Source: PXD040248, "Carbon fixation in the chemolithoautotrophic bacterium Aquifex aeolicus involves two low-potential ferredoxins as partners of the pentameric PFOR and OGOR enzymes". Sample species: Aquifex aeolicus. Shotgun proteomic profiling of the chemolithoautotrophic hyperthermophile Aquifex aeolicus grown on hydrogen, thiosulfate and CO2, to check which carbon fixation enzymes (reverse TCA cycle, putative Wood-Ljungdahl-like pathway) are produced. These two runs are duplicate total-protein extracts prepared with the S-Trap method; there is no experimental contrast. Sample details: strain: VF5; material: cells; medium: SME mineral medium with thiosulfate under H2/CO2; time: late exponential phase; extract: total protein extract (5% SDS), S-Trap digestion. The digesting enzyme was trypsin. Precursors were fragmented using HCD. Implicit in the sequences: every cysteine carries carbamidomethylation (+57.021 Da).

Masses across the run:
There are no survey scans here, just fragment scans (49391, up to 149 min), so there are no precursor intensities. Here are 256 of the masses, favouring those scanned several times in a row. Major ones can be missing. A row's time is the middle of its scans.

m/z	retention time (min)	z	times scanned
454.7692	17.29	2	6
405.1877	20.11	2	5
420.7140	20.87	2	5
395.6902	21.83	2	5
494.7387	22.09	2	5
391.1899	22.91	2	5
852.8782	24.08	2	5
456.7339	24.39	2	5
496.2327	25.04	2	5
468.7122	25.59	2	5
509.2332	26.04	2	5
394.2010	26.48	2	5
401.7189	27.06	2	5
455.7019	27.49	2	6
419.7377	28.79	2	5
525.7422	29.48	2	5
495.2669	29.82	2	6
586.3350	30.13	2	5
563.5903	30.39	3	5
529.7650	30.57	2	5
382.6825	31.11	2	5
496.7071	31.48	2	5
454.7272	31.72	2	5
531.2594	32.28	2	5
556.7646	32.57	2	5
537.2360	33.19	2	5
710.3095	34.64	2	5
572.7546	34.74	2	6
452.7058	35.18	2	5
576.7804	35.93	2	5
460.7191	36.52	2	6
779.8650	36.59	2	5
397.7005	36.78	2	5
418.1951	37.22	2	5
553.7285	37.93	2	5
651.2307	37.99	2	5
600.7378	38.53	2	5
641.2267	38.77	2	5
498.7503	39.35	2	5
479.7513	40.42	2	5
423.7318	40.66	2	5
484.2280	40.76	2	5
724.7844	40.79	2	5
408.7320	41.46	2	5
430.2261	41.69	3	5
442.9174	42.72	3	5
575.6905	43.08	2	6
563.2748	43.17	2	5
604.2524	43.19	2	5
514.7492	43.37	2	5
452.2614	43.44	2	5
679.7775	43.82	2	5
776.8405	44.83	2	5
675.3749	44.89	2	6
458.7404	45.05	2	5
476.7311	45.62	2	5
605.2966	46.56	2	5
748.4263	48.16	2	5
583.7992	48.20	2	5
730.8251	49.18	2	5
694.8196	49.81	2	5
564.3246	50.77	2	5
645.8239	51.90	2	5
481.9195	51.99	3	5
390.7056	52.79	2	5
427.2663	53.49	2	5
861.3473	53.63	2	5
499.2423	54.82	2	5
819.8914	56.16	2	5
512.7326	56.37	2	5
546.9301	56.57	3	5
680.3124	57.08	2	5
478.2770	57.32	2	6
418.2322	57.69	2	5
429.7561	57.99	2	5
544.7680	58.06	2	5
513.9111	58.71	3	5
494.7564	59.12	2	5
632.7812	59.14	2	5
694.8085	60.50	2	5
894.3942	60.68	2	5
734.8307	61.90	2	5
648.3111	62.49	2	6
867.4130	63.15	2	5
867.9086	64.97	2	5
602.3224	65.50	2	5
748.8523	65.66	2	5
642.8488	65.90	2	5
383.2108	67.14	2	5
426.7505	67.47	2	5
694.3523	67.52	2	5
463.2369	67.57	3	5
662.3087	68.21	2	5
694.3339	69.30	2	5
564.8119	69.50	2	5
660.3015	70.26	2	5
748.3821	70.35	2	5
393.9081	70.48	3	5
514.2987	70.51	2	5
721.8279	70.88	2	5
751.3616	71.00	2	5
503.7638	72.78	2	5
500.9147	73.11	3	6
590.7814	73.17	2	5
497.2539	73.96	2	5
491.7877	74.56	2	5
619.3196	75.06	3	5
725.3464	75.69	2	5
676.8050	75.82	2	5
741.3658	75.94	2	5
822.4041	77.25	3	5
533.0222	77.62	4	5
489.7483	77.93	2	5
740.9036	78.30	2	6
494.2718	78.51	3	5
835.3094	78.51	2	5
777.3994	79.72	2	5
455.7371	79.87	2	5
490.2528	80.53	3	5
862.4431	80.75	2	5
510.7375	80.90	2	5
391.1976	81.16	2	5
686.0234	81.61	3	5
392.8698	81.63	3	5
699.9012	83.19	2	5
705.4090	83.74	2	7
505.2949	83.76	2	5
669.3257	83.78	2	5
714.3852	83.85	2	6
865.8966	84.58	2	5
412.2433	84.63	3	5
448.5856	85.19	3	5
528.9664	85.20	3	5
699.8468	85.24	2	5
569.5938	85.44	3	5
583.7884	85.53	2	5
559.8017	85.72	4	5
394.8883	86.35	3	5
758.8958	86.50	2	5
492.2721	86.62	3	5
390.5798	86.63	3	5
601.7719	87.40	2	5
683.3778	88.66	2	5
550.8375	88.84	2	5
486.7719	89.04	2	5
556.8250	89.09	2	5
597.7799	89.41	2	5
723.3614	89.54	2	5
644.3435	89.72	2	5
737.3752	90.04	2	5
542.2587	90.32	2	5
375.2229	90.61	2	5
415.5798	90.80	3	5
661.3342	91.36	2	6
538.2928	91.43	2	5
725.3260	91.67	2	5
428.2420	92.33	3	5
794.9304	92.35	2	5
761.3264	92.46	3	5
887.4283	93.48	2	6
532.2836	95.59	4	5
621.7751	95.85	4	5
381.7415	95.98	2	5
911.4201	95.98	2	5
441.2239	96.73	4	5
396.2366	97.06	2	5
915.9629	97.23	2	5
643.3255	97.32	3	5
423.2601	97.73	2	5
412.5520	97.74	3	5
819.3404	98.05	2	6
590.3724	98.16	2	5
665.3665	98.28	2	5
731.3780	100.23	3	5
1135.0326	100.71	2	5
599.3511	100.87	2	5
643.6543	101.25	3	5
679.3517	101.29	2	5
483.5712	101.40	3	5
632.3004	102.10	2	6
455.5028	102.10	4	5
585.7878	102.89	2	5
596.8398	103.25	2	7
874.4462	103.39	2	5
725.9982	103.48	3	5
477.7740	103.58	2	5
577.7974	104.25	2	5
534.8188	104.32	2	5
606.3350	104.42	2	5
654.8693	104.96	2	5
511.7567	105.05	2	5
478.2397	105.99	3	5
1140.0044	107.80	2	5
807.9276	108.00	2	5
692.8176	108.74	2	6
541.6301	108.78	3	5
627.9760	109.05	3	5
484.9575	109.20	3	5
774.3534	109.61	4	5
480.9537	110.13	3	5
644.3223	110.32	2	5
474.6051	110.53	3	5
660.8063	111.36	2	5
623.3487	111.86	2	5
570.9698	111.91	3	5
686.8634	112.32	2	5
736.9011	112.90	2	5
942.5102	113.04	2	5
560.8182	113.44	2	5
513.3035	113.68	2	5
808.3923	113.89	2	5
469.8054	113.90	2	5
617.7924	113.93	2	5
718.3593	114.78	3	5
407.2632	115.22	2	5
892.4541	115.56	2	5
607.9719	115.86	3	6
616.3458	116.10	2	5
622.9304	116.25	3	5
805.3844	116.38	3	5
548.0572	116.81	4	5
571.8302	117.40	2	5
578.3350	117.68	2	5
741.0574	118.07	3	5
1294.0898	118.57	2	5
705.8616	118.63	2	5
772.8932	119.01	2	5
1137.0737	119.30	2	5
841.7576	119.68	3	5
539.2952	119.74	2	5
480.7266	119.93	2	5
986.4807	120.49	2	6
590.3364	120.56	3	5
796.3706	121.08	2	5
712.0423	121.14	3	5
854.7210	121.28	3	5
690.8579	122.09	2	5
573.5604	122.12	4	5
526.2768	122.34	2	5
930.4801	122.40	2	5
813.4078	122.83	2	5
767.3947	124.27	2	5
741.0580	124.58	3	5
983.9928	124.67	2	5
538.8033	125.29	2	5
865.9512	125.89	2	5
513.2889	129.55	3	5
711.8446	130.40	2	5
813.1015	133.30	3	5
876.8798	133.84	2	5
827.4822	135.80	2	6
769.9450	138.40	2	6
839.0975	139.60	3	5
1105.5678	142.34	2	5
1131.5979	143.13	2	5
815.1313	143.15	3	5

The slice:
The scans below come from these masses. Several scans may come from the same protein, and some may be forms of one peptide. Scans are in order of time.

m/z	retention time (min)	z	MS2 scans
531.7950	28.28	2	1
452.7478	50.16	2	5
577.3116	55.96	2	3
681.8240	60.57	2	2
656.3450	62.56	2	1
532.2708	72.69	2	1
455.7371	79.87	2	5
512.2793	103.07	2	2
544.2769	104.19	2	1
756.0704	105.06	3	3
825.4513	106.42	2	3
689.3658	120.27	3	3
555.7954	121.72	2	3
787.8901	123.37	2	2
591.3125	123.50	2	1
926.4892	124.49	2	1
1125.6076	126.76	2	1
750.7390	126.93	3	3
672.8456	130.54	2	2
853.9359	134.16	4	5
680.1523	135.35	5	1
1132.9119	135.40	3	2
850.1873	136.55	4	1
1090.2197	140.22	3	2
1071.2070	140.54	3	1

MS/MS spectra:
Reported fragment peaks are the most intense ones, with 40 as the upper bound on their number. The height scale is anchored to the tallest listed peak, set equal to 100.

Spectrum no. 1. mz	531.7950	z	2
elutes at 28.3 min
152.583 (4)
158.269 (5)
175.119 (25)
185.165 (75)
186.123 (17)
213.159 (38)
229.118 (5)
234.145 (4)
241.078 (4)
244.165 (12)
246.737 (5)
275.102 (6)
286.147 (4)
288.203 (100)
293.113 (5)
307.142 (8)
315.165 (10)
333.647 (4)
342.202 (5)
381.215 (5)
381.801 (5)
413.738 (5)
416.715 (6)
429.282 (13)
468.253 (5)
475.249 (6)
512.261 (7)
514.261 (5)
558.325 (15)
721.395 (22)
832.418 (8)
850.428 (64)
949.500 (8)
Match: LVEYEGKPK
Conf.: 99%
From: Nicotinate phosphoribosyltransferase (aq_1056, O67155)
Fragment assignments: 185.17 [a2] | 186.12 [int GK] | 213.16 [b2] | 229.12 [int VE] | 244.17 [y2] | 275.10 [int EY-H2O] | 293.11 [int EY] | 315.17 [int EGK] | 342.20 [b3] | 416.72 [y7-H2O 2+] | 429.28 [y4] | 475.25 [y8 2+] | 558.33 [y5] | 721.40 [y6] | 832.42 [y7-H2O] | 850.43 [y7] | 949.50 [y8]

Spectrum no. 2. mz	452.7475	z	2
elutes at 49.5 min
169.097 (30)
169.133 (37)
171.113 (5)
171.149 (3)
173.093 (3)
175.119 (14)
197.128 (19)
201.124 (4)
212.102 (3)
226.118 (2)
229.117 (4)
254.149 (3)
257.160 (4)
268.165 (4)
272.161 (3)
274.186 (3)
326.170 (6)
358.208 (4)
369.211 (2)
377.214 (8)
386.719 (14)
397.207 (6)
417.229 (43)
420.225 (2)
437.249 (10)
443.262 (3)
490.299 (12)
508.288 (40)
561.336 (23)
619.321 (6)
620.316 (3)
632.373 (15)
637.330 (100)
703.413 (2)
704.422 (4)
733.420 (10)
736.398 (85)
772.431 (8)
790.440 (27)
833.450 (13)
Match: APVEAYVR
Conf.: 99%
From: Ferredoxin oxidoreductase gamma subunit (forG2, O67231)
Fragment assignments: 169.10 [b2] | 169.13 [int PV-CO] | 175.12 [y1] | 197.13 [int PV] | 201.12 [int VE-CO] | 229.12 [int VE] | 257.16 [y2-NH3] | 268.17 [b3] | 274.19 [y2] | 326.17 [int PVE] | 369.21 [a4] | 397.21 [b4] | 417.23 [y7 2+] | 420.23 [y3-NH3] | 437.25 [y3] | 508.29 [y4] | 619.32 [y5-H2O] | 637.33 [y5] | 736.40 [y6] | 833.45 [y7]

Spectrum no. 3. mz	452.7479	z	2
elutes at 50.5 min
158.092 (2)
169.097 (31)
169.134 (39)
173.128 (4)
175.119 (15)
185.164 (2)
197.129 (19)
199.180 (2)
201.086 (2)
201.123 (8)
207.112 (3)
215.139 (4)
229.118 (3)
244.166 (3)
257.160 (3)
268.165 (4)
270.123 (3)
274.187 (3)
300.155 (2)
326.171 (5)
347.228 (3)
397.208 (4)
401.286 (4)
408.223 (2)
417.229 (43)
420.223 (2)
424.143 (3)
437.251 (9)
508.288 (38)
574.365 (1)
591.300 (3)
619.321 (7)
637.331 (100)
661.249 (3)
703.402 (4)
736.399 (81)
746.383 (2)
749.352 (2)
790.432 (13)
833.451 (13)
Same precursor as scan 2. Shared peaks include that scan's y1, y2, y3, y4, y5, y6, y7 and y7 2+.
Match: APVEAYVR
Conf.: 99%
From: Ferredoxin oxidoreductase gamma subunit (forG2, O67231)
Fragment assignments: 158.09 [y1-NH3] | 169.10 [b2] | 169.13 [int PV-CO] | 175.12 [y1] | 197.13 [int PV] | 201.09 [int EA] | 201.12 [int VE-CO] | 229.12 [int VE] | 257.16 [y2-NH3] | 268.17 [b3] | 274.19 [y2] | 300.16 [int VEA] | 326.17 [int PVE] | 397.21 [b4] | 408.22 [y7-H2O 2+] | 417.23 [y7 2+] | 420.22 [y3-NH3] | 437.25 [y3] | 508.29 [y4] | 619.32 [y5-H2O] | 637.33 [y5] | 736.40 [y6] | 833.45 [y7]

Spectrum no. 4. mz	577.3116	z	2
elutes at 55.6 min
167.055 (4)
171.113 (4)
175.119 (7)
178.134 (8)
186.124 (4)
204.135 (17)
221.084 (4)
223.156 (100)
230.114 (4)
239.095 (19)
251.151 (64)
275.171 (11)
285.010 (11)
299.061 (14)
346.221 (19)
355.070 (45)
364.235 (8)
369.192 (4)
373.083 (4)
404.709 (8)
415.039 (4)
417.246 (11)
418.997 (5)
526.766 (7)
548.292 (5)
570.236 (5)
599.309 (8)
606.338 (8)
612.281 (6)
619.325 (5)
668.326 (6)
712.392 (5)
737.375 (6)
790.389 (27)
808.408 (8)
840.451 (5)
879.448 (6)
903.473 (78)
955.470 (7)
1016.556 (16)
Match: HIIGNAMAAAGK
Conf.: 99%
From: Ferredoxin oxidoreductase gamma subunit (forG2, O67231)
Fragment assignments: 171.11 [int IG] | 186.12 [y2-H2O] | 204.14 [y2] | 223.16 [a2] | 251.15 [b2] | 275.17 [y3] | 346.22 [b3-H2O] | 364.24 [b3] | 369.19 [b7 2+] | 404.71 [b8 2+] | 417.25 [y5] | 548.29 [y6] | 606.34 [b6] | 619.33 [y7] | 737.38 [b7] | 790.39 [y9] | 808.41 [b8] | 879.45 [b9] | 903.47 [y10] | 1016.56 [y11]

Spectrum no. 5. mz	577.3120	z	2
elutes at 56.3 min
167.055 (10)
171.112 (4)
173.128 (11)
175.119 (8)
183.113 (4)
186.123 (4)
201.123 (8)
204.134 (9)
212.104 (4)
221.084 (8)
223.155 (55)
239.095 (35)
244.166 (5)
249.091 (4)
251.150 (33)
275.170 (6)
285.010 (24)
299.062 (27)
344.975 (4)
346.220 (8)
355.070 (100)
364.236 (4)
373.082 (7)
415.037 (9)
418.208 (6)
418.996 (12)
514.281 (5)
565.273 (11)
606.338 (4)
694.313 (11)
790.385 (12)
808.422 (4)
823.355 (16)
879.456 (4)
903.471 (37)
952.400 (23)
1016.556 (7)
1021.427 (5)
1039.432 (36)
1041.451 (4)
Same precursor as scan 4. The peaks in common include that scan's b6, b8, b9, y2, y3, y9, y10 and y11.
Match: HIIGNAMAAAGK
Conf.: 99%
From: Ferredoxin oxidoreductase gamma subunit (forG2, O67231)
Fragment assignments: 186.12 [y2-H2O] | 204.13 [y2] | 223.16 [a2] | 251.15 [b2] | 275.17 [y3] | 346.22 [b3-H2O] | 364.24 [b3] | 606.34 [b6] | 790.39 [y9] | 808.42 [b8] | 879.46 [b9] | 903.47 [y10] | 1016.56 [y11]

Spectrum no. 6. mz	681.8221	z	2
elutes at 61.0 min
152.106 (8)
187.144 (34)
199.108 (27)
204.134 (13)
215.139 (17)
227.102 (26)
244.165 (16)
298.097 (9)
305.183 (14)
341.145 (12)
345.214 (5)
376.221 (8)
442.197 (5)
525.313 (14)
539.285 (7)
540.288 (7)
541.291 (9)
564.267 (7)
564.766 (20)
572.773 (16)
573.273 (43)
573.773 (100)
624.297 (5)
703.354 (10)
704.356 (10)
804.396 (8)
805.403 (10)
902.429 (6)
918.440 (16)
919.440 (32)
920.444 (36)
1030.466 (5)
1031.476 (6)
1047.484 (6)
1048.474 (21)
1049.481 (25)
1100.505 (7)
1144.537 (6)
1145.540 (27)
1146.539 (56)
Match: not identified

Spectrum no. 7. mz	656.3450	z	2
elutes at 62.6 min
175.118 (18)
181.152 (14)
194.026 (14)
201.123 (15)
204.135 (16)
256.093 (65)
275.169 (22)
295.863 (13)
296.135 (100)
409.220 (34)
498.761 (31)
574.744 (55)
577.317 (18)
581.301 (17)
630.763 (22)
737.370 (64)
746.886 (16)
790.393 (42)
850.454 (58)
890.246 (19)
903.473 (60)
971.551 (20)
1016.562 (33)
Against scan 5, this peptide measures about 158.07 Da heavier. Recurring here: that scan's y2, y3, y9, y10 and y11. Moved by the same mass: that scan's b2 to 409.22 (b4 here).
Match: SAHIIGNAMAAAGK
Conf.: 90%
From: Ferredoxin oxidoreductase gamma subunit (forG2, O67231)
Fragment assignments: 204.14 [y2] | 275.17 [y3] | 296.14 [b3] | 409.22 [b4] | 577.32 [y12 2+] | 790.39 [y9] | 903.47 [y10] | 1016.56 [y11]

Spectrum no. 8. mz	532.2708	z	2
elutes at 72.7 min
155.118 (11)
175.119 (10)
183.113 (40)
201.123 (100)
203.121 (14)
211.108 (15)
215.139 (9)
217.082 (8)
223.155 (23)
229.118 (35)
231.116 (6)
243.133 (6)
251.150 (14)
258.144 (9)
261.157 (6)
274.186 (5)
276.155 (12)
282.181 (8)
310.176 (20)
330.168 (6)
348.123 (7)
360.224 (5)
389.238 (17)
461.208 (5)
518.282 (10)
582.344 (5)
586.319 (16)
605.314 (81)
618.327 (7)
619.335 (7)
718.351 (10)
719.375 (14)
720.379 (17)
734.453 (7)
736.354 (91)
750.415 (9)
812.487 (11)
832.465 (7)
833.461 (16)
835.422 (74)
Match: EVVMSELEK
Conf.: 99%
From: Nicotinate phosphoribosyltransferase (aq_1056, O67155)
Fragment assignments: 201.12 [a2] | 203.12 [int VM-CO] | 211.11 [b2-H2O] | 215.14 [int EL-CO] | 217.08 [int SE] | 229.12 [b2] | 231.12 [int VM] | 243.13 [int EL] | 258.14 [y2-H2O] | 276.16 [y2] | 310.18 [b3-H2O] | 330.17 [int SEL] | 348.12 [int MSE] | 389.24 [y3] | 461.21 [int MSEL] | 518.28 [y4] | 605.31 [y5] | 736.35 [y6] | 835.42 [y7]

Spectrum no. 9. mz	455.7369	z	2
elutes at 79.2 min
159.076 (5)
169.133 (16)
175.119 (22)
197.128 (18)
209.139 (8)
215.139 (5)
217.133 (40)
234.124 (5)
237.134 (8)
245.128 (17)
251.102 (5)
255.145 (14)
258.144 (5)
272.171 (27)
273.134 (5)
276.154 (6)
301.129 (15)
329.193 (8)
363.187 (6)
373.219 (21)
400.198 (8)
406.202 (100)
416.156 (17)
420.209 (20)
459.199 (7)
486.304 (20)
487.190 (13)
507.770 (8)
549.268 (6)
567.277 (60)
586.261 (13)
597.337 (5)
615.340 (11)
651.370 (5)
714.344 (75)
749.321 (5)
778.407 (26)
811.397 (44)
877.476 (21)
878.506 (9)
Match: VPFFGSEK
Conf.: 99%
From: Ferredoxin oxidoreductase gamma subunit (forG2, O67231)
Fragment assignments: 169.13 [a2] | 197.13 [b2] | 217.13 [int PF-CO] | 245.13 [int PF] | 258.14 [y2-H2O] | 276.15 [y2] | 363.19 [y3] | 406.20 [y7 2+] | 420.21 [y4] | 549.27 [y5-H2O] | 567.28 [y5] | 714.34 [y6] | 811.40 [y7]

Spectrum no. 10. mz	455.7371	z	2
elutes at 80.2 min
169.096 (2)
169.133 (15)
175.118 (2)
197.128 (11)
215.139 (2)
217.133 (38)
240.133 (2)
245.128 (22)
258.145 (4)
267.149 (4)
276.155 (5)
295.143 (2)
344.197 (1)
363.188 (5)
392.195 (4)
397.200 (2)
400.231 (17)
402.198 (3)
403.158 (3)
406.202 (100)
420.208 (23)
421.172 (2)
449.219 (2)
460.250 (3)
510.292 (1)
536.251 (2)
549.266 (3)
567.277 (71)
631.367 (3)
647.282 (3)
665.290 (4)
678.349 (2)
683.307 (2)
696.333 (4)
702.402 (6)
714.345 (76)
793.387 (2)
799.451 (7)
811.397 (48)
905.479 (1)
Same precursor as scan 9. Recurring here: that scan's b2, y2, y3, y4, y5, y6, y7 and y7 2+.
Match: VPFFGSEK
Conf.: 99%
From: Ferredoxin oxidoreductase gamma subunit (forG2, O67231)
Fragment assignments: 169.13 [a2] | 197.13 [b2] | 217.13 [int PF-CO] | 245.13 [int PF] | 258.15 [y2-H2O] | 267.15 [int FF-CO] | 276.16 [y2] | 295.14 [int FF] | 344.20 [b3] | 363.19 [y3] | 392.20 [int PFF] | 397.20 [y7-H2O 2+] | 402.20 [y4-H2O] | 406.20 [y7 2+] | 420.21 [y4] | 421.17 [int FGSE] | 449.22 [int PFFG] | 536.25 [int PFFGS] | 549.27 [y5-H2O] | 567.28 [y5] | 665.29 [int PFFGSE] | 696.33 [y6-H2O] | 714.35 [y6] | 793.39 [y7-H2O] | 811.40 [y7]

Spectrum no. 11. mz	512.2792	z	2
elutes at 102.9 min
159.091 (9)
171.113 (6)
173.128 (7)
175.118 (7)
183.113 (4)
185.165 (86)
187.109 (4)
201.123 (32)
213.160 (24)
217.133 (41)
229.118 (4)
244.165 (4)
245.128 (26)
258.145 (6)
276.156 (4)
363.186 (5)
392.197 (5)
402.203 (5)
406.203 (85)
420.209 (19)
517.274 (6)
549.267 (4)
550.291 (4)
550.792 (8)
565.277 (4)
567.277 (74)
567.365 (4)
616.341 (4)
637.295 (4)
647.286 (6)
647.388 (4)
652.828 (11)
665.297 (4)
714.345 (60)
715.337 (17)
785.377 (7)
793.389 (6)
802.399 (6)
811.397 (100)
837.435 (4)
Against scan 10, this peptide measures about 113.08 Da heavier. The peaks in common include that scan's y2, y3, y4, y5, y6, y7 and y7 2+.
Match: LVPFFGSEK
Conf.: 99%
From: Ferredoxin oxidoreductase gamma subunit (forG2, O67231)
Fragment assignments: 185.17 [a2] | 213.16 [b2] | 217.13 [int PF-CO] | 245.13 [int PF] | 258.15 [y2-H2O] | 276.16 [y2] | 363.19 [y3] | 392.20 [int PFF] | 406.20 [y7 2+] | 420.21 [y4] | 549.27 [y5-H2O] | 567.28 [y5] | 665.30 [int PFFGSE] | 714.35 [y6] | 793.39 [y7-H2O] | 811.40 [y7]

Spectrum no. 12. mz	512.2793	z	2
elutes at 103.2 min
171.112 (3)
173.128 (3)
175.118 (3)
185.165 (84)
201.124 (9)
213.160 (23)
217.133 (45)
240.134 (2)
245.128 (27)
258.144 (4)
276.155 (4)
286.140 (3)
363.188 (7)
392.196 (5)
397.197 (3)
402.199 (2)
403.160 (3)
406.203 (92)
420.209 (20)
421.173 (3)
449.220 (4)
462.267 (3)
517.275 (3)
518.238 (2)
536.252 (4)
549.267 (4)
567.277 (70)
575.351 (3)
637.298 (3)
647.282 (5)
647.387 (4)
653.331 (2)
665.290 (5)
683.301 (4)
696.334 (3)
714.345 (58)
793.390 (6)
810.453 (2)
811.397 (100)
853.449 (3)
Same precursor as scan 11 and at about the same time. The peaks in common include scan 11's b2, y2, y3, y4, y5, y6, y7 and y7 2+.
Match: LVPFFGSEK
Conf.: 99%
From: Ferredoxin oxidoreductase gamma subunit (forG2, O67231)
Fragment assignments: 185.17 [a2] | 213.16 [b2] | 217.13 [int PF-CO] | 245.13 [int PF] | 258.14 [y2-H2O] | 276.16 [y2] | 363.19 [y3] | 392.20 [int PFF] | 397.20 [y7-H2O 2+] | 402.20 [y4-H2O] | 406.20 [y7 2+] | 420.21 [y4] | 421.17 [int FGSE] | 449.22 [int PFFG] | 536.25 [int PFFGS] | 549.27 [y5-H2O] | 567.28 [y5] | 665.29 [int PFFGSE] | 696.33 [y6-H2O] | 714.35 [y6] | 793.39 [y7-H2O] | 811.40 [y7]

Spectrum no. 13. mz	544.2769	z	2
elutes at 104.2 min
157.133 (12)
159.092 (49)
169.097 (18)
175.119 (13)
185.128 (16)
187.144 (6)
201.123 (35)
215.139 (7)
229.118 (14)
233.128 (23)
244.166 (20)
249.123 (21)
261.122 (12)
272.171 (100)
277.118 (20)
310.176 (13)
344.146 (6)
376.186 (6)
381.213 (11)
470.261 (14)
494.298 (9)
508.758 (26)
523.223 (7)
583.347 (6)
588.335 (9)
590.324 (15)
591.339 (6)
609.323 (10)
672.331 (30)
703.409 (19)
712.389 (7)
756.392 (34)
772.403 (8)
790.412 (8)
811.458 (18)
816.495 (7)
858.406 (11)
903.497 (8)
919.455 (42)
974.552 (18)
Match: APYFDIAYK
Conf.: 99%
From: Nicotinate phosphoribosyltransferase (aq_1056, O67155)
Fragment assignments: 169.10 [b2] | 310.18 [y2] | 376.19 [int FDI] | 381.21 [y3] | 494.30 [y4] | 508.76 [y8 2+] | 609.32 [y5] | 756.39 [y6] | 919.46 [y7]

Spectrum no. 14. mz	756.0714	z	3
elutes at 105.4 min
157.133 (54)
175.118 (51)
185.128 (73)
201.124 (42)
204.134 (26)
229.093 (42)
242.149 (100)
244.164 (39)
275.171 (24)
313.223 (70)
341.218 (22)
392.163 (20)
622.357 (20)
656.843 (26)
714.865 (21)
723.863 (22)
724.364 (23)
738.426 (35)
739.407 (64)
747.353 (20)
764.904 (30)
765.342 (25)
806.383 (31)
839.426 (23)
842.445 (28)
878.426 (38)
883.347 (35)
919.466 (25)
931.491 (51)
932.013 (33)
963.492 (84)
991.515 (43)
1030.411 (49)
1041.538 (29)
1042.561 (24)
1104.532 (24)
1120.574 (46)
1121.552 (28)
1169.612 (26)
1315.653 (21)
Match: IAGVGGQGVVTSAHIIGNAM[Oxidation]AAAGK
Conf.: 90%
From: Ferredoxin oxidoreductase gamma subunit (forG2, O67231)
Fragment assignments: 157.13 [a2] | 185.13 [b2] | 201.12 [int VT] | 204.13 [y2] | 242.15 [b3] | 275.17 [y3] | 313.22 [a4] | 341.22 [b4] | 714.87 [y15 2+] | 739.41 [b9] | 806.38 [y9] | 842.45 [y18 2+] | 919.47 [y10] | 931.49 [y21-CH4SO 2+] | 963.49 [y21 2+] | 1041.54 [y23 2+] | 1169.61 [y12]

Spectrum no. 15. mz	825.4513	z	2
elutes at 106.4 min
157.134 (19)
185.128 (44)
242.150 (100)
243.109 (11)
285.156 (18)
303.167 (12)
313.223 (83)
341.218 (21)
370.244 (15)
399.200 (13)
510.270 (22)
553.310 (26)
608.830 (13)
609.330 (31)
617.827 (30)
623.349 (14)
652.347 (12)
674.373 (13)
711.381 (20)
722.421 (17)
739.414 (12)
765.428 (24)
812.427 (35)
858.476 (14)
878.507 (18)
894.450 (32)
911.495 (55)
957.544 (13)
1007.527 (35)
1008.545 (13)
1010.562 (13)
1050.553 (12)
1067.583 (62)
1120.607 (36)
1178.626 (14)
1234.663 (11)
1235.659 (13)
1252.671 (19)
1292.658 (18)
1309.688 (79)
Relative to scan 14, this peptide measures about 616.30 Da lighter. Recurring here: scan 14's b2, b3, b4 and b9. Moved by the same mass: that scan's y10 to 303.17 (y3 here), y12 to 553.31 (y5 here).
Match: IAGVGGQGVVTSAHIIGN
Conf.: 99%
From: Ferredoxin oxidoreductase gamma subunit (forG2, O67231)
Fragment assignments: 157.13 [a2] | 185.13 [b2] | 242.15 [b3] | 243.11 [int GGQ] | 285.16 [y3-H2O] | 303.17 [y3] | 313.22 [a4] | 341.22 [b4] | 553.31 [y5] | 608.83 [b14-H2O 2+] | 617.83 [b14 2+] | 674.37 [b15 2+] | 711.38 [y7] | 739.41 [b9] | 812.43 [y8] | 911.50 [y9] | 1008.55 [b12-H2O] | 1010.56 [y10] | 1050.55 [y11-NH3] | 1067.58 [y11] | 1178.63 [y12-NH3] | 1234.66 [b14] | 1235.66 [b14 13C] | 1252.67 [y13] | 1292.66 [y14-NH3] | 1309.69 [y14]

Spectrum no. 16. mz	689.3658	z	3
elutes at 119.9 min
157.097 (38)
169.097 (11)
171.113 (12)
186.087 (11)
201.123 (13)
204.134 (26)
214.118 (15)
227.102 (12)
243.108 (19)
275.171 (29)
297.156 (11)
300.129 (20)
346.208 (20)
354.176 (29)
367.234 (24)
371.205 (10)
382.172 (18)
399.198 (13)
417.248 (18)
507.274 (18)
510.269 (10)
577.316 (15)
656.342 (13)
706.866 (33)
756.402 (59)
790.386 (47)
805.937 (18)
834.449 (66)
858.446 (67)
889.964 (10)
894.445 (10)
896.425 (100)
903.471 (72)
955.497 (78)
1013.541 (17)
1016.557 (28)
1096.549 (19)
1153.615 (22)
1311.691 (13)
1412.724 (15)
Relative to scan 7, the neutral mass is about 754.40 Da heavier. Shared peaks include scan 7's y2, y3, y9, y10, y11 and y12 2+.
Match: GVGGQGVVTSAHIIGNAMAAAGK
Conf.: 99%
From: Ferredoxin oxidoreductase gamma subunit (forG2, O67231)
Fragment assignments: 157.10 [b2] | 171.11 [int IG] | 186.09 [int GQ] | 201.12 [int VT] | 204.13 [y2] | 214.12 [b3] | 243.11 [int GGQ] | 275.17 [y3] | 300.13 [int GGQG] | 346.21 [y4] | 371.21 [a5] | 382.17 [b5-NH3] | 399.20 [b5] | 417.25 [y5] | 577.32 [y12 2+] | 656.34 [y14 2+] | 706.87 [y15 2+] | 756.40 [y16 2+] | 790.39 [y9] | 805.94 [y17 2+] | 834.45 [y18 2+] | 889.96 [y19-NH3 2+] | 903.47 [y10] | 955.50 [y21 2+] | 1016.56 [y11] | 1153.62 [y12] | 1311.69 [y14] | 1412.72 [y15]

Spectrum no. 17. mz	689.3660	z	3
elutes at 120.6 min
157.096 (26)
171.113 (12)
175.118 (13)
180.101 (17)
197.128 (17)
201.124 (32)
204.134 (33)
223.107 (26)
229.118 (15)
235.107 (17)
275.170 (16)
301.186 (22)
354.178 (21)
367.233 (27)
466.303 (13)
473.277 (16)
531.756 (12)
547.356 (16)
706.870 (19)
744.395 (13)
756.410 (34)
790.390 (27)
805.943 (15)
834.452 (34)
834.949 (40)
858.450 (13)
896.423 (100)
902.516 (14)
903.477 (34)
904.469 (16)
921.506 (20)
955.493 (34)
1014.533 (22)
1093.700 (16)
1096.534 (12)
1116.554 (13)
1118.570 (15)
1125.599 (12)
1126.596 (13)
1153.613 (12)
Same precursor as scan 16. Recurring here: scan 16's y9, y10, y12, y15 2+, y16 2+, y17 2+, y18 2+ and y21 2+.
Match: GVGGQGVVTSAHIIGNAMAAAGK
Conf.: 90%
From: Ferredoxin oxidoreductase gamma subunit (forG2, O67231)
Fragment assignments: 157.10 [b2] | 204.13 [y2] | 275.17 [y3] | 706.87 [y15 2+] | 756.41 [y16 2+] | 790.39 [y9] | 805.94 [y17 2+] | 834.45 [y18 2+] | 834.95 [y18 2+ 13C] | 903.48 [y10] | 955.49 [y21 2+] | 1153.61 [y12]

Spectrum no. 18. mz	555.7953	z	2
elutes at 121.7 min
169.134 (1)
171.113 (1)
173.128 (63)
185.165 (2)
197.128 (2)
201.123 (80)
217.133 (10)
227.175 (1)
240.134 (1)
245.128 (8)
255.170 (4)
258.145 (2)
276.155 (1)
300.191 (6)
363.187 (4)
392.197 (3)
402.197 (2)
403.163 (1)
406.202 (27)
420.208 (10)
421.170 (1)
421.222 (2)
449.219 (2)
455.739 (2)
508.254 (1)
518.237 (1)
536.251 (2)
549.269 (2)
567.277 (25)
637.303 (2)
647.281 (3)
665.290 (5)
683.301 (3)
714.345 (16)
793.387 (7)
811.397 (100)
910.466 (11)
Against scan 12, the neutral mass is about 87.03 Da heavier. The peaks in common include scan 12's y2, y3, y4, y5, y6, y7 and y7 2+. Shifted by that mass: scan 12's b2 to 300.19 (b3 here).
Match: SLVPFFGSEK
Conf.: 99%
From: Ferredoxin oxidoreductase gamma subunit (forG2, O67231)
Fragment assignments: 169.13 [int VP-CO] | 173.13 [a2] | 197.13 [int VP] | 201.12 [b2] | 217.13 [int PF-CO] | 245.13 [int PF] | 258.15 [y2-H2O] | 276.16 [y2] | 300.19 [b3] | 363.19 [y3] | 392.20 [int PFF] | 402.20 [y4-H2O] | 406.20 [y7 2+] | 420.21 [y4] | 421.17 [int FGSE] | 449.22 [int PFFG] | 455.74 [y8 2+] | 536.25 [int PFFGS] | 549.27 [y5-H2O] | 567.28 [y5] | 665.29 [int PFFGSE] | 714.35 [y6] | 793.39 [y7-H2O] | 811.40 [y7] | 910.47 [y8]

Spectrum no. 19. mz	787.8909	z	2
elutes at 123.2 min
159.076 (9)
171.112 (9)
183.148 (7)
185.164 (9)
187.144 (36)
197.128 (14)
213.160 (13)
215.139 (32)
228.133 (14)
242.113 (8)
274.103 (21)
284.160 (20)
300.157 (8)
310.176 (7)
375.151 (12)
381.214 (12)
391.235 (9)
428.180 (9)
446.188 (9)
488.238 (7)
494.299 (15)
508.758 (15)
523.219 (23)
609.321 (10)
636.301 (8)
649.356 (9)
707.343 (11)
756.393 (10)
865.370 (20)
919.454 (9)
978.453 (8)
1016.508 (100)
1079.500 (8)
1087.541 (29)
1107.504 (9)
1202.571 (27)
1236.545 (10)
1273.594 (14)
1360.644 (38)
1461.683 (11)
Relative to scan 13, the neutral mass is about 487.23 Da heavier. Recurring here: scan 13's y2, y3, y4, y5, y6, y7 and y8 2+.
Match: ITSADAPYFDIAYK
Conf.: 99%
From: Nicotinate phosphoribosyltransferase (aq_1056, O67155)
Fragment assignments: 159.08 [int SA] | 187.14 [a2] | 197.13 [b2-H2O] | 215.14 [b2] | 274.10 [int SAD] | 284.16 [b3-H2O] | 300.16 [int DIA] | 310.18 [y2] | 375.15 [int TSAD] | 381.21 [y3] | 488.24 [b5] | 494.30 [y4] | 508.76 [y8 2+] | 523.22 [int PYFD] | 609.32 [y5] | 636.30 [int PYFDI] | 707.34 [int PYFDIA] | 756.39 [y6] | 919.45 [y7] | 1016.51 [y8] | 1087.54 [y9] | 1202.57 [y10] | 1360.64 [y12] | 1461.68 [y13]

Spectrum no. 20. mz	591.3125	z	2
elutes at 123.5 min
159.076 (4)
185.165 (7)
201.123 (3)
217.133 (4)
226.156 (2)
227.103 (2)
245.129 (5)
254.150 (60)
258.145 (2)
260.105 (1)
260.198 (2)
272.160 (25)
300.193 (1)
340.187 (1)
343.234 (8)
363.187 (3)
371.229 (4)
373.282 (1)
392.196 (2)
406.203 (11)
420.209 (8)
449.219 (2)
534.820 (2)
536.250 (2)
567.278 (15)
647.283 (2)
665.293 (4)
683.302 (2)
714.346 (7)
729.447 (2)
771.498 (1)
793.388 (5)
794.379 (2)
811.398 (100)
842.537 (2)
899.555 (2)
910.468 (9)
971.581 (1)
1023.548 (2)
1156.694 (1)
Relative to scan 18, this peptide measures about 71.03 Da heavier. The peaks in common include that scan's y3, y4, y5, y6, y7, y7 2+ and y8. Moved by the same mass: that scan's b2 to 272.16 (b3 here), b3 to 371.23 (b4 here).
Match: ASLVPFFGSEK
Conf.: 99%
From: Ferredoxin oxidoreductase gamma subunit (forG2, O67231)
Fragment assignments: 159.08 [b2] | 201.12 [int SL] | 217.13 [int PF-CO] | 245.13 [int PF] | 254.15 [b3-H2O] | 258.15 [y2-H2O] | 272.16 [b3] | 300.19 [int SLV] | 343.23 [a4] | 363.19 [y3] | 371.23 [b4] | 392.20 [int PFF] | 406.20 [y7 2+] | 420.21 [y4] | 449.22 [int PFFG] | 536.25 [int PFFGS] | 567.28 [y5] | 665.29 [int PFFGSE] | 714.35 [y6] | 793.39 [y7-H2O] | 794.38 [y7-NH3] | 811.40 [y7] | 910.47 [y8] | 1023.55 [y9]

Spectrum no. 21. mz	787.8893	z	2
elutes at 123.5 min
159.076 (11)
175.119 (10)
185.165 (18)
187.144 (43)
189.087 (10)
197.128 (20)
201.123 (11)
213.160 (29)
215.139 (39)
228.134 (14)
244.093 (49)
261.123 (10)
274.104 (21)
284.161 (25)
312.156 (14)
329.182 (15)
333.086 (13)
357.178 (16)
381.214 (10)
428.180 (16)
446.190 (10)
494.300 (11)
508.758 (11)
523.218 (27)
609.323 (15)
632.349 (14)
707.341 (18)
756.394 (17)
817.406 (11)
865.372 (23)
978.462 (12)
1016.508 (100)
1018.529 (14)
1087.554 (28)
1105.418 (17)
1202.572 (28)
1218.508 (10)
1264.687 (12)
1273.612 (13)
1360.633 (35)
Same precursor as scan 19 and at about the same time. Shared peaks include scan 19's y4, y5, y6, y8, y8 2+, y9, y10 and y12.
Match: ITSADAPYFDIAYK
Conf.: 99%
From: Nicotinate phosphoribosyltransferase (aq_1056, O67155)
Fragment assignments: 159.08 [int SA] | 187.14 [a2] | 189.09 [int TS] | 197.13 [b2-H2O] | 215.14 [b2] | 261.12 [int PY] | 274.10 [int SAD] | 284.16 [b3-H2O] | 381.21 [y3] | 494.30 [y4] | 508.76 [y8 2+] | 523.22 [int PYFD] | 609.32 [y5] | 707.34 [int PYFDIA] | 756.39 [y6] | 1016.51 [y8] | 1087.55 [y9] | 1202.57 [y10] | 1273.61 [y11] | 1360.63 [y12]

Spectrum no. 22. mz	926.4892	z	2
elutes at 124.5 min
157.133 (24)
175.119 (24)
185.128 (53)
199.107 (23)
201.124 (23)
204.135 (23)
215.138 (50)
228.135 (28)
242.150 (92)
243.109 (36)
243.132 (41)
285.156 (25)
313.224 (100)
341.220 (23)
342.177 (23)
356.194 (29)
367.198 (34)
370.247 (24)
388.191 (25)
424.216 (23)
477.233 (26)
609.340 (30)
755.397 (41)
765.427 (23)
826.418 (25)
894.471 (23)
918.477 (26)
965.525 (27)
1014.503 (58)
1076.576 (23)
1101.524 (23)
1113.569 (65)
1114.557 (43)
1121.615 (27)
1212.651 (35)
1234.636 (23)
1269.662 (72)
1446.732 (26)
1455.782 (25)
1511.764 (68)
Compared with scan 15, the neutral mass is about 202.08 Da heavier. Shared peaks include that scan's b2, b3, b4 and b14. Moved by the same mass: that scan's y5 to 755.40 (y7 here), y8 to 1014.50 (y10 here), y9 to 1113.57 (y11 here), y10 to 1212.65 (y12 here), y11 to 1269.66 (y13 here).
Match: IAGVGGQGVVTSAHIIGNAM
Conf.: 99%
From: Ferredoxin oxidoreductase gamma subunit (forG2, O67231)
Fragment assignments: 157.13 [a2] | 185.13 [b2] | 201.12 [int VT] | 228.14 [int AGV] | 242.15 [b3] | 243.11 [int GGQ] | 285.16 [int QGV] | 313.22 [a4] | 341.22 [b4] | 342.18 [int VGGQ] | 356.19 [int IGNA] | 755.40 [y7] | 826.42 [y8] | 1014.50 [y10] | 1113.57 [y11] | 1212.65 [y12] | 1234.64 [b14] | 1269.66 [y13] | 1511.76 [y16]

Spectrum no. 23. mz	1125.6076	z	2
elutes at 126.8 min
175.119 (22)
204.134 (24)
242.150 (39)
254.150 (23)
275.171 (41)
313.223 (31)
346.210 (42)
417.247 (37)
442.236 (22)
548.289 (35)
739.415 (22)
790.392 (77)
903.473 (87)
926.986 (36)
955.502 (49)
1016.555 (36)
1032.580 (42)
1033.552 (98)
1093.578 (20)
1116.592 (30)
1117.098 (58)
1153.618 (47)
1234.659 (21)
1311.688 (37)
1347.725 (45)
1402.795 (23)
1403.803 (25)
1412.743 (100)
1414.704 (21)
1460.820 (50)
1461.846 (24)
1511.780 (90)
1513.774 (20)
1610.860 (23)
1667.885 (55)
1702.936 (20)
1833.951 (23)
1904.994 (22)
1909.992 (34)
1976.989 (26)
Compared with scan 14, the neutral mass is about 15.99 Da lighter. Recurring here: that scan's b3, b9, y2 and y3. Moved by the same mass, divided by the ion's charge: that scan's y9 to 790.39, y10 to 903.47, y12 to 1153.62, y21 2+ to 955.50, y23 2+ to 1033.55.
Match: IAGVGGQGVVTSAHIIGNAMAAAGK
Conf.: 99%
From: Ferredoxin oxidoreductase gamma subunit (forG2, O67231)
Fragment assignments: 204.13 [y2] | 242.15 [b3] | 275.17 [y3] | 346.21 [y4] | 417.25 [y5] | 548.29 [y6] | 739.42 [b9] | 790.39 [y9] | 903.47 [y10] | 926.99 [y20 2+] | 955.50 [y21 2+] | 1016.56 [y11] | 1033.55 [y23 2+] | 1116.59 [prec-H2O 2+] | 1117.10 [prec-NH3 2+] | 1153.62 [y12] | 1234.66 [b14] | 1311.69 [y14] | 1347.73 [b15] | 1412.74 [y15] | 1460.82 [b16] | 1511.78 [y16] | 1610.86 [y17] | 1667.89 [y18] | 1702.94 [b19] | 1833.95 [b20] | 1904.99 [b21] | 1909.99 [y21]

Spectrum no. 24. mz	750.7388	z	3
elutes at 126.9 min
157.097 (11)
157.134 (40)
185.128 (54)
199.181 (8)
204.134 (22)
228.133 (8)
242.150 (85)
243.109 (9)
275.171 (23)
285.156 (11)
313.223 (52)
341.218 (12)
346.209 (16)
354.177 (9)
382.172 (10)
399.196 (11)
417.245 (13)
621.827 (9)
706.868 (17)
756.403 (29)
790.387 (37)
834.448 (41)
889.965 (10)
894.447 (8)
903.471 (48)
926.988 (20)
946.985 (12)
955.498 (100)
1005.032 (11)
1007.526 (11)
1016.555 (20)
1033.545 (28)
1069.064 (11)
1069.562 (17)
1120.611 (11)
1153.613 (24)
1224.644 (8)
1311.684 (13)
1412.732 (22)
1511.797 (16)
Same neutral mass as scan 23, in a different charge state and at about the same time. Shared peaks include that scan's y11, y12, y14, y15, y16, y20 2+, y21 2+ and y23 2+.
Match: IAGVGGQGVVTSAHIIGNAMAAAGK
Conf.: 99%
From: Ferredoxin oxidoreductase gamma subunit (forG2, O67231)
Fragment assignments: 157.10 [int GV] | 157.13 [a2] | 185.13 [b2] | 204.13 [y2] | 228.13 [int AGV] | 242.15 [b3] | 243.11 [int GGQ] | 275.17 [y3] | 285.16 [int QGV] | 313.22 [a4] | 341.22 [b4] | 346.21 [y4] | 417.25 [y5] | 706.87 [y15 2+] | 756.40 [y16 2+] | 790.39 [y9] | 834.45 [y18 2+] | 889.97 [y19-NH3 2+] | 903.47 [y10] | 926.99 [y20 2+] | 946.99 [y21-NH3 2+] | 955.50 [y21 2+] | 1005.03 [y22 2+] | 1016.56 [y11] | 1033.55 [y23 2+] | 1069.06 [y24 2+] | 1069.56 [y24 2+ 13C] | 1153.61 [y12] | 1224.64 [y13] | 1311.68 [y14] | 1412.73 [y15] | 1511.80 [y16]

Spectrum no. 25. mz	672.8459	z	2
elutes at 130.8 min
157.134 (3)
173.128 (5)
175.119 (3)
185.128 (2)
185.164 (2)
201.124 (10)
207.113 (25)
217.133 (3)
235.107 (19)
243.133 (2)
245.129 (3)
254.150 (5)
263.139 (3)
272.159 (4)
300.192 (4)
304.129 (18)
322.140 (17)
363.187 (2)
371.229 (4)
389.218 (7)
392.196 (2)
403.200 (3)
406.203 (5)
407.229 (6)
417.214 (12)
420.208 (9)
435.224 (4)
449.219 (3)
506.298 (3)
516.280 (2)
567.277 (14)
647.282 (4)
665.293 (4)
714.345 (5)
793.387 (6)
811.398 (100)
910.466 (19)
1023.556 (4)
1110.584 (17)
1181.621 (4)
Relative to scan 20, this peptide measures about 163.07 Da heavier. The peaks in common include scan 20's y3, y4, y5, y6, y7, y7 2+, y8 and y9. Moved by the same mass: that scan's b2 to 322.14 (b3 here), b3 to 435.22 (b4 here).
Match: YASLVPFFGSEK
Conf.: 99%
From: Ferredoxin oxidoreductase gamma subunit (forG2, O67231)
Fragment assignments: 173.13 [int SL-CO] | 201.12 [int SL] | 207.11 [a2] | 217.13 [int PF-CO] | 235.11 [b2] | 245.13 [int PF] | 254.15 [int ASL-H2O] | 272.16 [int ASL] | 300.19 [int SLV] | 304.13 [b3-H2O] | 322.14 [b3] | 363.19 [y3] | 371.23 [int ASLV] | 392.20 [int PFF] | 406.20 [y7 2+] | 407.23 [a4] | 417.21 [b4-H2O] | 420.21 [y4] | 435.22 [b4] | 449.22 [int PFFG] | 516.28 [b5-H2O] | 567.28 [y5] | 665.29 [int PFFGSE] | 714.35 [y6] | 793.39 [y7-H2O] | 811.40 [y7] | 910.47 [y8] | 1023.56 [y9] | 1110.58 [y10] | 1181.62 [y11]

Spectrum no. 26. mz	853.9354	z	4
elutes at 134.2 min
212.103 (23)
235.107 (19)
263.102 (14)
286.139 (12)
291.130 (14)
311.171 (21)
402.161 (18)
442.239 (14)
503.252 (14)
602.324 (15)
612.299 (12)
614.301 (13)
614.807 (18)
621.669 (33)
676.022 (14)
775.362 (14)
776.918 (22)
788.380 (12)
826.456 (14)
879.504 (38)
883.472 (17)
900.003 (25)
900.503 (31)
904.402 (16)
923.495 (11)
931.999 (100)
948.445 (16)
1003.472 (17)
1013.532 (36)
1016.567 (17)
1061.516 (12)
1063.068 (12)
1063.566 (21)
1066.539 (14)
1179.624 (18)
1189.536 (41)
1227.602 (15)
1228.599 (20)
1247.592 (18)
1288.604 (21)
Match: ASDQPIYEVGEVVYPNVIM[Oxidation]IYHPQVITHGK
Conf.: 99%
From: Ferredoxin oxidoreductase gamma subunit (forG2, O67231)
Fragment assignments: 212.10 [int PN] | 286.14 [int EVG] | 311.17 [int PNV] | 402.16 [b4] | 442.24 [y4] | 503.25 [int PIYE] | 612.30 [b6] | 621.67 [y16 3+] | 676.02 [y17 3+] | 775.36 [b7] | 776.92 [y13 2+] | 826.46 [y14 2+] | 879.50 [y8] | 883.47 [y15 2+] | 900.00 [y16-CH4SO 2+] | 900.50 [y16-CH4SO 2+ 13C] | 904.40 [b8] | 932.00 [y16 2+] | 1003.47 [b9] | 1013.53 [y17 2+] | 1016.57 [y9] | 1063.07 [y18 2+] | 1063.57 [y18 2+ 13C] | 1179.62 [y10] | 1189.54 [b11] | 1288.60 [b12]

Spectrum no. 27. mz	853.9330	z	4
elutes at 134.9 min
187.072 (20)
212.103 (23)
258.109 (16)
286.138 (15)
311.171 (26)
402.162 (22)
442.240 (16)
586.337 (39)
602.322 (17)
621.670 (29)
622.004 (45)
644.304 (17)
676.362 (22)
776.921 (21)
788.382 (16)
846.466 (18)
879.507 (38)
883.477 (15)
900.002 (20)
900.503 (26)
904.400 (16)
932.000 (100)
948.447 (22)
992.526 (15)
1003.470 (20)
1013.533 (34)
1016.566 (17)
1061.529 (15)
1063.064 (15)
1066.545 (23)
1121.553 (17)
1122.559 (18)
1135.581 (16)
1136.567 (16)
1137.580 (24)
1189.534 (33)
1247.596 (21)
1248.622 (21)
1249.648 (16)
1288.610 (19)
The same precursor as scan 26. Recurring here: that scan's y8, y9, y13 2+, y15 2+, y16 2+, y16 3+, y17 2+ and y18 2+.
Match: ASDQPIYEVGEVVYPNVIM[Oxidation]IYHPQVITHGK
Conf.: 90%
From: Ferredoxin oxidoreductase gamma subunit (forG2, O67231)
Fragment assignments: 187.07 [int GE] | 212.10 [int PN] | 286.14 [int EVG] | 311.17 [int PNV] | 402.16 [b4] | 442.24 [y4] | 602.32 [int PIYEV] | 621.67 [y16 3+] | 622.00 [y16 3+ 13C] | 776.92 [y13 2+] | 879.51 [y8] | 883.48 [y15 2+] | 900.00 [y16-CH4SO 2+] | 900.50 [y16-CH4SO 2+ 13C] | 904.40 [b8] | 932.00 [y16 2+] | 1003.47 [b9] | 1013.53 [y17 2+] | 1016.57 [y9] | 1063.06 [y18 2+] | 1189.53 [b11] | 1288.61 [b12]

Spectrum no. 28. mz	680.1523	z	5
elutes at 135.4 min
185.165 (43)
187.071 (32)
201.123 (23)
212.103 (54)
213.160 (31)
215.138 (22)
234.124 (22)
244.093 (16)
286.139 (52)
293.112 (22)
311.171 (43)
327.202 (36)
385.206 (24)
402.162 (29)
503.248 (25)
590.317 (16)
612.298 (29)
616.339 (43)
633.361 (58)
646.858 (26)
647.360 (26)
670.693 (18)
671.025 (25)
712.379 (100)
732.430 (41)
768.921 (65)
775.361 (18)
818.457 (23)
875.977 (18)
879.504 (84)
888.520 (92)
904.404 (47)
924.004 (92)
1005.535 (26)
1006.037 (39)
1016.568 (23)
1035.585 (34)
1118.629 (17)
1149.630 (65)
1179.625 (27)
Against scan 27, the neutral mass is about 15.98 Da lighter. Shared peaks include that scan's b4, b8, y8 and y9. Moved by the same mass, divided by the ion's charge: scan 27's y13 2+ to 768.92, y16 2+ to 924.00, y16 3+ to 616.34, y17 2+ to 1005.54.
Match: ASDQPIYEVGEVVYPNVIMIYHPQVITHGK
Conf.: 90%
From: Ferredoxin oxidoreductase gamma subunit (forG2, O67231)
Fragment assignments: 185.17 [int VI-CO] | 187.07 [int GE] | 212.10 [int PN] | 213.16 [int VI] | 215.14 [int IT] | 244.09 [int DQ] | 286.14 [int EVG] | 293.11 [int YE] | 311.17 [int PNV] | 327.20 [int NVI] | 385.21 [int VGEV] | 402.16 [b4] | 503.25 [int PIYE] | 590.32 [y10 2+] | 612.30 [b6] | 616.34 [y16 3+] | 646.86 [y11 2+] | 647.36 [y11 2+ 13C] | 670.69 [y17 3+] | 671.03 [y17 3+ 13C] | 712.38 [y12 2+] | 768.92 [y13 2+] | 775.36 [b7] | 818.46 [y14 2+] | 879.50 [y8] | 904.40 [b8] | 924.00 [y16 2+] | 1005.54 [y17 2+] | 1006.04 [y17 2+ 13C] | 1016.57 [y9] | 1179.63 [y10]

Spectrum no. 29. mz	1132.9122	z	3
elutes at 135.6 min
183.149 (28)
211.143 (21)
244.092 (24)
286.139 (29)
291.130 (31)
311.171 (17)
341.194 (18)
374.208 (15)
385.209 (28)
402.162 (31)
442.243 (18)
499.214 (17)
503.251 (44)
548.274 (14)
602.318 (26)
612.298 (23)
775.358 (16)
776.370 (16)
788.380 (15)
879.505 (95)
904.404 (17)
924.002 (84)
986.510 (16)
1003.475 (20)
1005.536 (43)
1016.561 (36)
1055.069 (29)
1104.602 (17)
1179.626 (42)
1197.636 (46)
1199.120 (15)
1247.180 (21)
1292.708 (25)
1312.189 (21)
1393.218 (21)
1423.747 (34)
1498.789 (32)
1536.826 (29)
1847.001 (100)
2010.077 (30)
Same neutral mass as scan 28, at another charge and at about the same time. The peaks in common include that scan's b6, b7, b8, y8, y9, y10, y16 2+ and y17 2+.
Match: ASDQPIYEVGEVVYPNVIMIYHPQVITHGK
Conf.: 99%
From: Ferredoxin oxidoreductase gamma subunit (forG2, O67231)
Fragment assignments: 183.15 [int PI-CO] | 211.14 [int PI] | 244.09 [int DQ] | 286.14 [int EVG] | 311.17 [int PNV] | 341.19 [y3] | 374.21 [int PIY] | 385.21 [int VGEV] | 402.16 [b4] | 442.24 [y4] | 499.21 [b5] | 503.25 [int PIYE] | 602.32 [int PIYEV] | 612.30 [b6] | 775.36 [b7] | 879.51 [y8] | 904.40 [b8] | 924.00 [y16 2+] | 1003.48 [b9] | 1005.54 [y17 2+] | 1016.56 [y9] | 1055.07 [y18 2+] | 1104.60 [y19 2+] | 1179.63 [y10] | 1197.64 [y21 2+] | 1247.18 [y22 2+] | 1292.71 [y11] | 1393.22 [y24 2+] | 1423.75 [y12] | 1536.83 [y13] | 1847.00 [y16] | 2010.08 [y17]

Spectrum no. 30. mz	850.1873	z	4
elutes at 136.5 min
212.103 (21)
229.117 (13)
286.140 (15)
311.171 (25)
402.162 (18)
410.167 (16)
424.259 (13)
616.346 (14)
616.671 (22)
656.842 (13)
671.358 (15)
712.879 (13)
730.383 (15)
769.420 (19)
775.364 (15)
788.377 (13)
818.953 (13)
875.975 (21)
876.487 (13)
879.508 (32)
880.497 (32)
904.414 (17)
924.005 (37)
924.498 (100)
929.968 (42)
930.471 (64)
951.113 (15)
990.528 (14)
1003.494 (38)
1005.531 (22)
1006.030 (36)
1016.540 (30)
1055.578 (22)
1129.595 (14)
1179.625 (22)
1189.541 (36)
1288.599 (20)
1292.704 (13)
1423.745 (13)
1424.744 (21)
Match: ASDQPIYEVGEVVYPNVIMIYHPQ[Deamidated]VITHGK
Conf.: 35%
Not ruled out: ASDQPIYEVGEVVYPN[Deamidated]VIMIYHPQVITHGK (prob. 5%)
The fragments leave the site open.
From: Ferredoxin oxidoreductase gamma subunit (forG2, O67231), if the peptide is right
Fragment assignments, assuming the first: 212.10 [int PN] | 229.12 [int EV] | 286.14 [int EVG] | 311.17 [int PNV] | 402.16 [b4] | 424.26 [int PNVI] | 616.67 [y16 3+] | 712.88 [y12 2+] | 769.42 [y13 2+] | 775.36 [b7] | 818.95 [y14 2+] | 875.98 [y15 2+] | 880.50 [y8] | 904.41 [b8] | 924.50 [y16 2+] | 1003.49 [b9] | 1006.03 [y17 2+] | 1055.58 [y18 2+] | 1189.54 [b11] | 1288.60 [b12] | 1424.74 [y12]

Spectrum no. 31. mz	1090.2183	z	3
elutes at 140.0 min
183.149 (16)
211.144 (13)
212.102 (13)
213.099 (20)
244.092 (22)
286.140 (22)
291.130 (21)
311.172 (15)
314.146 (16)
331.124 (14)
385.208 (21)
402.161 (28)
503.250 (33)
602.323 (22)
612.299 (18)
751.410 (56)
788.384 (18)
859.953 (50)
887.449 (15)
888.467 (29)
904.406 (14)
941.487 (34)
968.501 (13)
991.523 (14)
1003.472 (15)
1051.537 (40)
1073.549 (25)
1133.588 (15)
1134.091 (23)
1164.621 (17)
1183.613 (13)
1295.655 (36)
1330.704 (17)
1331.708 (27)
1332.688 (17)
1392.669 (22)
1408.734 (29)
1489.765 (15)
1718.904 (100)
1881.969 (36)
Compared with scan 29, the neutral mass is about 128.08 Da lighter. Shared peaks include that scan's b4, b6, b8 and b9. Moved by the same mass: that scan's y8 to 751.41 (y7 here), y9 to 888.47 (y8 here), y10 to 1051.54 (y9 here), y11 to 1164.62 (y10 here), y12 to 1295.66 (y11 here).
Match: ASDQPIYEVGEVVYPNVIMIYHPQVITHG
Conf.: 99%
From: Ferredoxin oxidoreductase gamma subunit (forG2, O67231)
Fragment assignments: 183.15 [int PI-CO] | 211.14 [int PI] | 212.10 [int PN] | 213.10 [y2] | 244.09 [int DQ] | 286.14 [int EVG] | 311.17 [int PNV] | 314.15 [y3] | 331.12 [int SDQ] | 385.21 [int VGEV] | 402.16 [b4] | 503.25 [int PIYE] | 602.32 [int PIYEV] | 612.30 [b6] | 751.41 [y7] | 859.95 [y15 2+] | 888.47 [y8] | 904.41 [b8] | 941.49 [y16 2+] | 1003.47 [b9] | 1051.54 [y9] | 1133.59 [y20 2+] | 1134.09 [y20 2+ 13C] | 1164.62 [y10] | 1295.66 [y11] | 1408.73 [y12] | 1489.77 [y26-NH3 2+] | 1718.90 [y15] | 1881.97 [y16]

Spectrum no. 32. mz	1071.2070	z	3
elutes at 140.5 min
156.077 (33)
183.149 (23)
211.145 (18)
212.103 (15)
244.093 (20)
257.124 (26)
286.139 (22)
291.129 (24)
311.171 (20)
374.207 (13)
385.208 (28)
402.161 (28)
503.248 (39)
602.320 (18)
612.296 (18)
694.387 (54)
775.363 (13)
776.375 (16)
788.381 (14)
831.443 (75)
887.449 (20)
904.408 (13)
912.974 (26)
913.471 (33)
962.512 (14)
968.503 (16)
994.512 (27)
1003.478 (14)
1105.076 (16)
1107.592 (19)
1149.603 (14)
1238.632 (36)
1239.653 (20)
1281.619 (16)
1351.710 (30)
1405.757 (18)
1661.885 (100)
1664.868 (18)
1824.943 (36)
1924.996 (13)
Compared with scan 31, the neutral mass is about 57.03 Da lighter. The peaks in common include that scan's b4, b6, b8 and b9. Moved by the same mass: scan 31's y7 to 694.39 (y6 here), y8 to 831.44 (y7 here), y9 to 994.51 (y8 here), y10 to 1107.59 (y9 here), y11 to 1238.63 (y10 here).
Match: ASDQPIYEVGEVVYPNVIMIYHPQVITH
Conf.: 99%
From: Ferredoxin oxidoreductase gamma subunit (forG2, O67231)
Fragment assignments: 156.08 [y1] | 183.15 [int PI-CO] | 211.15 [int PI] | 212.10 [int PN] | 244.09 [int DQ] | 257.12 [y2] | 286.14 [int EVG] | 311.17 [int PNV] | 374.21 [int PIY] | 385.21 [int VGEV] | 402.16 [b4] | 503.25 [int PIYE] | 602.32 [int PIYEV] | 612.30 [b6] | 694.39 [y6] | 775.36 [b7] | 831.44 [y7] | 904.41 [b8] | 912.97 [y15 2+] | 913.47 [y15 2+ 13C] | 962.51 [y16 2+] | 994.51 [y8] | 1003.48 [b9] | 1105.08 [y19 2+] | 1107.59 [y9] | 1238.63 [y10] | 1351.71 [y11] | 1661.89 [y14] | 1824.94 [y15]

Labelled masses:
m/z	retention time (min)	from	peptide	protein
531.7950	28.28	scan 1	LVEYEGKPK	Nicotinate phosphoribosyltransferase (O67155)
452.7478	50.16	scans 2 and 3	APVEAYVR	forG2
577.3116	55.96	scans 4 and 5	HIIGNAMAAAGK	forG2
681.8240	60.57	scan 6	not assigned	-
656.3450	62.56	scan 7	SAHIIGNAMAAAGK	forG2
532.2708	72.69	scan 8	EVVMSELEK	Nicotinate phosphoribosyltransferase (O67155)
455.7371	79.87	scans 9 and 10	VPFFGSEK	forG2
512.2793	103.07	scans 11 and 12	LVPFFGSEK	forG2
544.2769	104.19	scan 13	APYFDIAYK	Nicotinate phosphoribosyltransferase (O67155)
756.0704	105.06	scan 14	IAGVGGQGVVTSAHIIGNAM[Oxidation]AAAGK	forG2
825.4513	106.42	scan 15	IAGVGGQGVVTSAHIIGN	forG2
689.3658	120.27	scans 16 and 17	GVGGQGVVTSAHIIGNAMAAAGK	forG2
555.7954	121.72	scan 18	SLVPFFGSEK	forG2
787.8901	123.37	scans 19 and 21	ITSADAPYFDIAYK	Nicotinate phosphoribosyltransferase (O67155)
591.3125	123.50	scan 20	ASLVPFFGSEK	forG2
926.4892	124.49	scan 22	IAGVGGQGVVTSAHIIGNAM	forG2
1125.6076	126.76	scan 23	IAGVGGQGVVTSAHIIGNAMAAAGK	forG2
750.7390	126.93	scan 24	IAGVGGQGVVTSAHIIGNAMAAAGK	forG2
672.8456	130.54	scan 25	YASLVPFFGSEK	forG2
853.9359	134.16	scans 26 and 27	ASDQPIYEVGEVVYPNVIM[Oxidation]IYHPQVITHGK	forG2
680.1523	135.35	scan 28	ASDQPIYEVGEVVYPNVIMIYHPQVITHGK	forG2
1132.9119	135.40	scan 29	ASDQPIYEVGEVVYPNVIMIYHPQVITHGK	forG2
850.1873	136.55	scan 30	ASDQPIYEVGEVVYPNVIMIYHPQ[Deamidated]VITHGK (only a guess)	forG2, if the peptide is right
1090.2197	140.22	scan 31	ASDQPIYEVGEVVYPNVIMIYHPQVITHG	forG2
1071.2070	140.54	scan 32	ASDQPIYEVGEVVYPNVIMIYHPQVITH	forG2

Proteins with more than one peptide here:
- Scans 1, 8, 13, 19 and 21: 4 peptides of Nicotinate phosphoribosyltransferase (aq_1056, O67155). These scans cover residues 310-332 and 396-404 of its 426 residues.
- Scans 2, 3, 4, 5, 7, 9, 10, 11, 12, 14, 15, 16, 17, 18, 20, 22, 23, 24, 25, 26, 27, 28, 29, 31 and 32: 15 peptides of Ferredoxin oxidoreductase gamma subunit (forG2, O67231). These scans cover residues 8-44 and 47-84 of its 230 residues. Scan 30 may belong here too.